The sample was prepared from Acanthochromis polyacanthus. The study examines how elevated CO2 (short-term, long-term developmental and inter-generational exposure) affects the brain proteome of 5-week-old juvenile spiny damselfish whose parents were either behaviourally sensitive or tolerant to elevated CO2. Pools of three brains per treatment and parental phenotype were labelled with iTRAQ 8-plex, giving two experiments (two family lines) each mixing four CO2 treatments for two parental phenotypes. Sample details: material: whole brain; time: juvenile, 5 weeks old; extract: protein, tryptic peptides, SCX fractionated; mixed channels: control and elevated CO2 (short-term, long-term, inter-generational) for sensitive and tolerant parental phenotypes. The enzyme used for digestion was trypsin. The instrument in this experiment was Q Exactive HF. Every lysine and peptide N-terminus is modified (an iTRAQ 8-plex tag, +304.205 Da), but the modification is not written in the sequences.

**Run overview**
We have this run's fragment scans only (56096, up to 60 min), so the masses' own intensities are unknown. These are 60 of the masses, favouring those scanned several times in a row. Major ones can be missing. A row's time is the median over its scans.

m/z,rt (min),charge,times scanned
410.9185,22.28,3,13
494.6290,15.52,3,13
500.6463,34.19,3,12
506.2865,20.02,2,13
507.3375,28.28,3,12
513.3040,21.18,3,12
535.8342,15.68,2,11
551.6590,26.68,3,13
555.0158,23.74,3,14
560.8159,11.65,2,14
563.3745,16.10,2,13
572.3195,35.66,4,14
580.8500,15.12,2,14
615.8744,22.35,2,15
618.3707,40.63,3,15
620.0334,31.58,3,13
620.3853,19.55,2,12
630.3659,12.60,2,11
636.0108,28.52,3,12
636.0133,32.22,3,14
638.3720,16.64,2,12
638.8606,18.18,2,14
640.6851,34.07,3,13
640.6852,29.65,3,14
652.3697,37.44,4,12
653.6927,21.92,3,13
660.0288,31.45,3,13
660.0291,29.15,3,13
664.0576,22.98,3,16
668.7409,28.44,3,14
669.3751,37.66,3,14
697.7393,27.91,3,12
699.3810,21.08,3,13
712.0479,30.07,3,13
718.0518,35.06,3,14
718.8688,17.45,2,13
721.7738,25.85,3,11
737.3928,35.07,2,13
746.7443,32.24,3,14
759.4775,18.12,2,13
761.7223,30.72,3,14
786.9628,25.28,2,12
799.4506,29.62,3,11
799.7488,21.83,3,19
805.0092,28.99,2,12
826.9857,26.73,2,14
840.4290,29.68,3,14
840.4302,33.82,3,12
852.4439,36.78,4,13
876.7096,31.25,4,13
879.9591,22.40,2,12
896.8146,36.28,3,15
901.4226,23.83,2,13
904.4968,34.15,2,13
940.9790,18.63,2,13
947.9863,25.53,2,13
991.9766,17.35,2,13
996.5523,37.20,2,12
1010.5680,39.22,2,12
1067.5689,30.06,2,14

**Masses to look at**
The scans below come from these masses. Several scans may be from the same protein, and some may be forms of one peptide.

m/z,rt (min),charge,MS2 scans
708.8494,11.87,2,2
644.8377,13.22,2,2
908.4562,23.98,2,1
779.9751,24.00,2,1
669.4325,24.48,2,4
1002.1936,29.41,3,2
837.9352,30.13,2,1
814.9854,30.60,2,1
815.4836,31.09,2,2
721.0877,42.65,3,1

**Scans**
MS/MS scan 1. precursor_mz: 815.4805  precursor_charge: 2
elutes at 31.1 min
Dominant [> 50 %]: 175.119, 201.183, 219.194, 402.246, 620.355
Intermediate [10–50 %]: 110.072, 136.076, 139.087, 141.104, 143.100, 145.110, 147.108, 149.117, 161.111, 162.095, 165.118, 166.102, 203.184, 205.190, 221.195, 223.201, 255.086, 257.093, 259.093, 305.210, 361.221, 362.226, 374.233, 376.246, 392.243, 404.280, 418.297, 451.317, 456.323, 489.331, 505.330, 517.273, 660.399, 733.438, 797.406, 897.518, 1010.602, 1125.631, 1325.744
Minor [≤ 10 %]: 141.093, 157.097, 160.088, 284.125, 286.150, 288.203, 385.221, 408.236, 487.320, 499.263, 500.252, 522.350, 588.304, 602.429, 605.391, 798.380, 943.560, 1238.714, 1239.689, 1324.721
Candidates, best first:
- SIDLPIVAN(deam)NIR | very high, 99%
From: Heat shock protein 4 like (A0A3Q1F2A3)
Peaks accounted for: 175.12: y1 | 288.20: y2 | 305.21: tag ion | 385.22: y3-NH3 | 392.24: b1 | 402.25: y3 | 487.32: b2-H2O | 499.26: y4-H2O | 500.25: y4-NH3 | 505.33: b2 | 517.27: y4 | 588.30: y5 | 620.36: b3 | 733.44: b4 | 897.52: y8 | 1010.60: y9 | 1125.63: y10 | 1238.71: y11 | 1325.74: b10-NH3

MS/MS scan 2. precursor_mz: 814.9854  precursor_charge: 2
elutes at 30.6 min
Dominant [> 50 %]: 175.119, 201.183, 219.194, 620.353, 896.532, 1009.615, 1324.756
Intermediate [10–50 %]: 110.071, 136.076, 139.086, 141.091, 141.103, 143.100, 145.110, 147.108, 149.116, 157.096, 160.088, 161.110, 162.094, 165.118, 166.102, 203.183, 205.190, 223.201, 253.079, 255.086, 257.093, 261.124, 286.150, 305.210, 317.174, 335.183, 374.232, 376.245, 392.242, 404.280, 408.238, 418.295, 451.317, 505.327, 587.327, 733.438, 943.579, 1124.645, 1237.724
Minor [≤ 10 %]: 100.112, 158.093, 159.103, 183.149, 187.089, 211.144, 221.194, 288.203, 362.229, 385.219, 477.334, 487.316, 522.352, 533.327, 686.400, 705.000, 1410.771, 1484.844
Compared with scan 1, this peptide measures about 0.99 Da lighter. Shared peaks include scan 1's b1, b2, b3, b4, y1 and y2. Moved by the same mass: scan 1's y5 to 587.33, y8 to 896.53, y9 to 1009.62, y10 to 1124.65, y11 to 1237.72.
Candidates, best first:
- SIDLPIVANNIR | very high, 99%
From: Heat shock protein 4 like (A0A3Q1F2A3)
Peaks accounted for: 158.09: y1-NH3 | 175.12: y1 | 183.15: int. LP-CO | 211.14: int. LP | 288.20: y2 | 305.21: tag ion | 335.18: y6-NH3^2 | 385.22: y3-NH3 | 392.24: b1 | 477.33: a2 | 487.32: b2-H2O | 505.33: b2 | 587.33: y5 | 620.35: b3 | 686.40: y6 | 733.44: b4 | 896.53: y8 | 943.58: b6 | 1009.62: y9 | 1124.65: y10 | 1237.72: y11 | 1324.76: b10-NH3

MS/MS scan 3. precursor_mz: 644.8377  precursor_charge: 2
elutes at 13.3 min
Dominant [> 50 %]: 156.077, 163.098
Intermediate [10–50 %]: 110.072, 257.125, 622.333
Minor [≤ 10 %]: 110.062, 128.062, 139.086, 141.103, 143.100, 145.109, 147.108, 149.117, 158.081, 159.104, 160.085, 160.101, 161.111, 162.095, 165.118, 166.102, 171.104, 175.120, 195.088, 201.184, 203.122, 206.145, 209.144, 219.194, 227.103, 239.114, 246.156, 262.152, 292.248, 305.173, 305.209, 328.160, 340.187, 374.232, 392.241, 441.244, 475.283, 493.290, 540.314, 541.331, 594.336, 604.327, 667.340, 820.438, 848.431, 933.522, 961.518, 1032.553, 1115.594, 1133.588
Candidates, best first:
- STEPELATH | very high, 99%
From: TLC domain containing 3Bb (A0A3Q1FX02)
Peaks accounted for: 110.07: H immonium | 156.08: y1 | 227.10: int. EP | 239.11: y2-H2O | 257.13: y2 | 328.16: y3 | 340.19: int. PEL | 392.24: b1 | 441.24: y4 | 475.28: b2-H2O | 493.29: b2 | 594.34: a3 | 604.33: b3-H2O | 622.33: b3 | 667.34: y6 | 820.44: a5 | 848.43: b5 | 933.52: a6 | 961.52: b6 | 1032.55: b7 | 1115.59: b8-H2O | 1133.59: b8

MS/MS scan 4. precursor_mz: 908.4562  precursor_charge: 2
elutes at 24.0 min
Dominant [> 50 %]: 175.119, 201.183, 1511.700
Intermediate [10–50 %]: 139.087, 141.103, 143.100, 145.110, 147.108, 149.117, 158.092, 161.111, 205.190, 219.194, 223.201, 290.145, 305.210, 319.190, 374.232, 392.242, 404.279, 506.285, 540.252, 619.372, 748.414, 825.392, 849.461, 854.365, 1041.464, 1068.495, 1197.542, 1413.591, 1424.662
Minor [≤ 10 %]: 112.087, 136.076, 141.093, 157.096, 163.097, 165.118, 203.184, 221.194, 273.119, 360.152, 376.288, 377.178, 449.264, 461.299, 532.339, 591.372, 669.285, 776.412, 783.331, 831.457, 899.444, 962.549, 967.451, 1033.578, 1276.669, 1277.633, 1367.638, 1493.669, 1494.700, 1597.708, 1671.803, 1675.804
Candidates, best first:
- SGGIETIANEYSDR | very high, 99%
From: Heat shock protein 4 like (A0A3Q1F2A3)
Peaks accounted for: 112.09: R-NH3 immonium | 136.08: Y immonium | 158.09: y1-NH3 | 175.12: y1 | 273.12: y2-NH3 | 290.15: y2 | 305.21: tag ion | 360.15: y3-NH3 | 377.18: y3 | 392.24: b1 | 449.26: b2 | 506.29: b3 | 591.37: a4 | 619.37: b4 | 669.29: y5 | 748.41: b5 | 783.33: y6 | 831.46: b6-H2O | 849.46: b6 | 854.37: y7 | 899.44: precursor-H2O^2 | 962.55: b7 | 967.45: y8 | 1033.58: b8 | 1068.50: y9 | 1197.54: y10 | 1276.67: b10 | 1367.64: y12 | 1424.66: y13
Another precursor seems to contribute: VGAEDTDGIDMAYR, 2+, precursor 908.94. Ions: 461.30: b2 | 532.34: b3 | 776.41: b5 | 825.39: y7 | 1041.46: y9 | 1413.59: y13

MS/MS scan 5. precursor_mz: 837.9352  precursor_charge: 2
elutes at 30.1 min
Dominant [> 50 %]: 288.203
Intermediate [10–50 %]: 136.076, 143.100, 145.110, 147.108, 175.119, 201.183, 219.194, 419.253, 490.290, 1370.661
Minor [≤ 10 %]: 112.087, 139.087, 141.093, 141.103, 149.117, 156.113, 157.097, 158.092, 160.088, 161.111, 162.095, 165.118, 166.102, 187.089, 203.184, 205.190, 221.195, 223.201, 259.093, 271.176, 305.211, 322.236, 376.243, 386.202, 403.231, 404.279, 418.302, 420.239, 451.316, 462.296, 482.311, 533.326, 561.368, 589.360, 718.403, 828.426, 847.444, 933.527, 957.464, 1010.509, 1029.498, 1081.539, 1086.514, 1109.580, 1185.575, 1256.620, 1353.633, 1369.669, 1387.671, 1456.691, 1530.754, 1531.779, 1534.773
Candidates, best first:
- NAVEEYVYDLR | very high, 99%
From: Heat shock protein 4 like (A0A3Q1F2A3)
Peaks accounted for: 112.09: R-NH3 immonium | 136.08: Y immonium | 158.09: y1-NH3 | 175.12: y1 | 259.09: int. EE | 271.18: y2-NH3 | 288.20: y2 | 305.21: tag ion | 386.20: y3-NH3 | 403.23: y3 | 419.25: b1 | 462.30: a2 | 490.29: b2 | 561.37: a3 | 589.36: b3 | 718.40: b4 | 828.43: y6 | 847.44: b5 | 957.46: y7 | 1010.51: b6 | 1086.51: y8 | 1109.58: b7 | 1185.58: y9 | 1256.62: y10 | 1369.67: b9-H2O | 1370.66: b9-NH3 | 1387.67: b9

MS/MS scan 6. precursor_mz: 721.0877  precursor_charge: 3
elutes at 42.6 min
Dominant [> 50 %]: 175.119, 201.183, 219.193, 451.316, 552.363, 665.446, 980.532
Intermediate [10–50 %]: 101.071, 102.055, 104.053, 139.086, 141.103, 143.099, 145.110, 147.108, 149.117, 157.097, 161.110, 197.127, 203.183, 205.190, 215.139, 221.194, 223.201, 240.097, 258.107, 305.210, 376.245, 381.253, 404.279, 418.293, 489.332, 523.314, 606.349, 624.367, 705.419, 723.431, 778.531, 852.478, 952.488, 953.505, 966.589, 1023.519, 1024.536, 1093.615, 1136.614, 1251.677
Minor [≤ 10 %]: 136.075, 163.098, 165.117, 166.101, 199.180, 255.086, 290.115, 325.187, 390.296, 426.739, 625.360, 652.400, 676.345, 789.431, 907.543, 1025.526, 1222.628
Candidates, best first:
- AFTVEQITGMLLTK picked at isotope +1 | very high, 99%
From: Heat shock protein 4 like (A0A3Q1F2A3)
Peaks accounted for: 101.07: Q immonium | 102.06: E immonium | 104.05: M immonium | 290.12: int. TGM | 305.21: tag ion | 376.25: b1 | 381.25: y4-NH3^2 | 451.32: y1 | 523.31: b2 | 552.36: y2 | 606.35: b3-H2O | 624.37: b3 | 665.45: y3 | 705.42: b4-H2O | 723.43: b4 | 778.53: y4 | 852.48: b5 | 966.59: y6 | 980.53: b6 | 1093.62: b7 | 1251.68: b9

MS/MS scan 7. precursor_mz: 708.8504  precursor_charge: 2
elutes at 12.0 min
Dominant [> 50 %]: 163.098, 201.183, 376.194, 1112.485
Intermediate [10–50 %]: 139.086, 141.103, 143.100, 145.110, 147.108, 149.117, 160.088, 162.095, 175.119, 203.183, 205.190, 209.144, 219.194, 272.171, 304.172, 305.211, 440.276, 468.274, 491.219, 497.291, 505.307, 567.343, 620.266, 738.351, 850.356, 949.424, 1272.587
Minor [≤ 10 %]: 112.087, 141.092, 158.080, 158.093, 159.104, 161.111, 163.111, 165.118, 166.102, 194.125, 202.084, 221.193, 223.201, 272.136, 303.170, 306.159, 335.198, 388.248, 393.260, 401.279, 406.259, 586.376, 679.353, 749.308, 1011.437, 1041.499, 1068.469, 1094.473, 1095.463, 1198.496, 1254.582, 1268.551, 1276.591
Candidates, best first:
- YVTEEDSNR | very high, 99%
From: Heat shock protein 4 like (A0A3Q1F2A3)
Peaks accounted for: 112.09: R-NH3 immonium | 158.09: y1-NH3 | 175.12: y1 | 272.14: y2-NH3 | 305.21: tag ion | 376.19: y3 | 440.28: a1 | 468.27: b1 | 491.22: y4 | 567.34: b2 | 620.27: y5 | 749.31: y6 | 850.36: y7 | 949.42: y8 | 1041.50: b6

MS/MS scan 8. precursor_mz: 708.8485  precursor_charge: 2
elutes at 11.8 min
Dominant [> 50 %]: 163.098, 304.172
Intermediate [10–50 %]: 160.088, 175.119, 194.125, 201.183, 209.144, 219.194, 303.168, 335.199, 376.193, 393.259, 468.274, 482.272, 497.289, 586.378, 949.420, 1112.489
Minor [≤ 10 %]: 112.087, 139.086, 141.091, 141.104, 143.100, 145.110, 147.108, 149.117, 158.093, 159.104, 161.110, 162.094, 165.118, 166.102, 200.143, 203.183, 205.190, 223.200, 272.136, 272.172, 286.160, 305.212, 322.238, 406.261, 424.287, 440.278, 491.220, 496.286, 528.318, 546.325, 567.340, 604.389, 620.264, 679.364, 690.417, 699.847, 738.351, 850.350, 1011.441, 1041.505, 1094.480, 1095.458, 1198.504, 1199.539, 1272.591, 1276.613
The same precursor as scan 7 and at about the same time. Recurring here: that scan's b2, b6, y1, y3, y4, y5, y7 and y8.
Candidates, best first:
- YVTEEDSNR | very high, 99%
From: Heat shock protein 4 like (A0A3Q1F2A3)
Peaks accounted for: 112.09: R-NH3 immonium | 158.09: y1-NH3 | 175.12: y1 | 272.14: y2-NH3 | 305.21: tag ion | 376.19: y3 | 440.28: a1 | 468.27: b1 | 491.22: y4 | 567.34: b2 | 620.26: y5 | 699.85: precursor-H2O^2 | 850.35: y7 | 949.42: y8 | 1041.51: b6

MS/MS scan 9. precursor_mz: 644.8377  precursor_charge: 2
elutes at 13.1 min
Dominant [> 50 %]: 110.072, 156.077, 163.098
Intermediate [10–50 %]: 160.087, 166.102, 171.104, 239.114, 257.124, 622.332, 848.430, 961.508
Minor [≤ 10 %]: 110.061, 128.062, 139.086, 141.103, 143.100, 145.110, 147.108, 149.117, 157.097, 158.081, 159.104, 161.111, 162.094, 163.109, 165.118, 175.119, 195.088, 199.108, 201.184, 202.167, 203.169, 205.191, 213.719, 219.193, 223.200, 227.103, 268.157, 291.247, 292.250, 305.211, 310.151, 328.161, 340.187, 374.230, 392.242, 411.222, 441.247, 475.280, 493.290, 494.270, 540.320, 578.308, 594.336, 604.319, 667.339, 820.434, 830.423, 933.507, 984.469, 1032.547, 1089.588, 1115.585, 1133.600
Same precursor as scan 3 and at about the same time. The peaks in common include that scan's b6, b7, b8, y1, y2, y3, y4 and y6.
Candidates, best first:
- STEPELATH | very high, 99%
From: TLC domain containing 3Bb (A0A3Q1FX02)
Peaks accounted for: 110.07: H immonium | 156.08: y1 | 199.11: int. EP-CO | 227.10: int. EP | 239.11: y2-H2O | 257.12: y2 | 305.21: tag ion | 310.15: y3-H2O | 328.16: y3 | 340.19: int. PEL | 392.24: b1 | 411.22: int. PELA | 441.25: y4 | 475.28: b2-H2O | 493.29: b2 | 594.34: a3 | 604.32: b3-H2O | 622.33: b3 | 667.34: y6 | 820.43: a5 | 830.42: b5-H2O | 848.43: b5 | 961.51: b6 | 1032.55: b7 | 1115.59: b8-H2O | 1133.60: b8

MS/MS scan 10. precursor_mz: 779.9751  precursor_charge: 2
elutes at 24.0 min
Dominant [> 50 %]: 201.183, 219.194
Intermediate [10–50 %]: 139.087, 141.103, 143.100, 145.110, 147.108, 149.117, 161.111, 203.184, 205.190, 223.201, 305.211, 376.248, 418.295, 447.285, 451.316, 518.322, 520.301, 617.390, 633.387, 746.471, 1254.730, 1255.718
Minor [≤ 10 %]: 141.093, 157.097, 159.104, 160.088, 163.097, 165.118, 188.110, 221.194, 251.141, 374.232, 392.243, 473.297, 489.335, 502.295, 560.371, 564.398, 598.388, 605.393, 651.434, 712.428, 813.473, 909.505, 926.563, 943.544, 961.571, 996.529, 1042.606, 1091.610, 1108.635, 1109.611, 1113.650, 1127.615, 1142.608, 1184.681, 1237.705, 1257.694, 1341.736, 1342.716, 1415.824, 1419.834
Candidates, best first:
- SQIITNFK | very high, 99%
From: Heat shock protein 4 like (A0A3Q1F2A3)
Peaks accounted for: 305.21: tag ion | 392.24: b1 | 451.32: y1 | 502.30: b2-H2O | 520.30: b2 | 598.39: y2 | 605.39: a3 | 633.39: b3 | 712.43: y3 | 746.47: b4 | 813.47: y4 | 926.56: y5 | 943.54: b6-H2O | 961.57: b6 | 1091.61: b7-NH3 | 1108.64: b7

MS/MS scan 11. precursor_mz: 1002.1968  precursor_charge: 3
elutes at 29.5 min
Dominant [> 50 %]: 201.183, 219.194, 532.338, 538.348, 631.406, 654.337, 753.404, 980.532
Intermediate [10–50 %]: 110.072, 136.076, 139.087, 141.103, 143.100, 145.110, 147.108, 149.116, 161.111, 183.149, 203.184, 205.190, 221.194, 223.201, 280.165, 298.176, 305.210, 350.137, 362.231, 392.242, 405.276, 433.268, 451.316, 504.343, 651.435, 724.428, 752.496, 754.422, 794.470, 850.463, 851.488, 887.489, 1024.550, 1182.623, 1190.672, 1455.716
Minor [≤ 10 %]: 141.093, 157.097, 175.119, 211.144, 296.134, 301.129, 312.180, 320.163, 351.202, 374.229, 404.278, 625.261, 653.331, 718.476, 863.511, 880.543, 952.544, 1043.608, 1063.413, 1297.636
Candidates, best first: unassigned
Part of the spectrum fits: SFDVPPPSMDEGHDFYQTISK, 3+, precursor 1002.49. Ions: 451.32: y1 | 538.35: y2 | 651.44: y3 | 654.34: b3 | 753.40: b4 | 850.46: b5 | 880.54: y5 | 1043.61: y6 | 1190.67: y7

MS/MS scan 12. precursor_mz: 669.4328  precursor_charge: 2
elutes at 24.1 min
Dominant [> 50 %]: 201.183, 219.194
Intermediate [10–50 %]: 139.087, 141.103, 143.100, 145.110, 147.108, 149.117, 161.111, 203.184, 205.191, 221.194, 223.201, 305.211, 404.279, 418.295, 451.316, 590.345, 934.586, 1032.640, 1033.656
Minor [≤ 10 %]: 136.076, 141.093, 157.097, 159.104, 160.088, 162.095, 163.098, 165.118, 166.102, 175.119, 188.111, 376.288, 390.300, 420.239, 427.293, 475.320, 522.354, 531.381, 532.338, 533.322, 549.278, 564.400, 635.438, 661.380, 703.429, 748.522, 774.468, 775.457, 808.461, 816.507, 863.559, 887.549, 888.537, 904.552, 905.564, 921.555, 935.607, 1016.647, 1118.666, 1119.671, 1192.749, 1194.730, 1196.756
Candidates, best first:
- VADIIAK | very high, 98%
From: Heat shock protein 4 like (A0A3Q1F2A3)
Peaks accounted for: 305.21: tag ion | 376.29: a1 | 404.28: b1 | 451.32: y1 | 475.32: b2 | 522.35: y2 | 590.35: b3 | 635.44: y3 | 703.43: b4 | 748.52: y4 | 816.51: b5 | 887.55: b6 | 934.59: y6

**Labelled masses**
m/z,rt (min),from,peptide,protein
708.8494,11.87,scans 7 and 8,YVTEEDSNR,Heat shock protein 4 like (A0A3Q1F2A3)
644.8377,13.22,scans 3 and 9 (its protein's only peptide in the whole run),STEPELATH,TLC domain containing 3Bb (A0A3Q1FX02) (rests on one peptide)
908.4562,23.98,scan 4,SGGIETIANEYSDR,Heat shock protein 4 like (A0A3Q1F2A3)
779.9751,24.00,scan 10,SQIITNFK,Heat shock protein 4 like (A0A3Q1F2A3)
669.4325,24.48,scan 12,VADIIAK,Heat shock protein 4 like (A0A3Q1F2A3)
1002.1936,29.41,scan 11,not assigned,-
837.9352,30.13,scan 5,NAVEEYVYDLR,Heat shock protein 4 like (A0A3Q1F2A3)
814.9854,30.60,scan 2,SIDLPIVANNIR,Heat shock protein 4 like (A0A3Q1F2A3)
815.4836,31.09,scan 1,SIDLPIVAN(deam)NIR,Heat shock protein 4 like (A0A3Q1F2A3)
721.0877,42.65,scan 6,AFTVEQITGMLLTK picked at isotope +1,Heat shock protein 4 like (A0A3Q1F2A3)

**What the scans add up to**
- Scans 1, 2, 4, 5, 6, 7, 8, 10 and 12: 7 peptides of Heat shock protein 4 like (A0A3Q1F2A3). These scans cover residues 20-33, 54-61, 111-124, 573-584, 616-626, 636-644 and 762-768 of its 832 residues.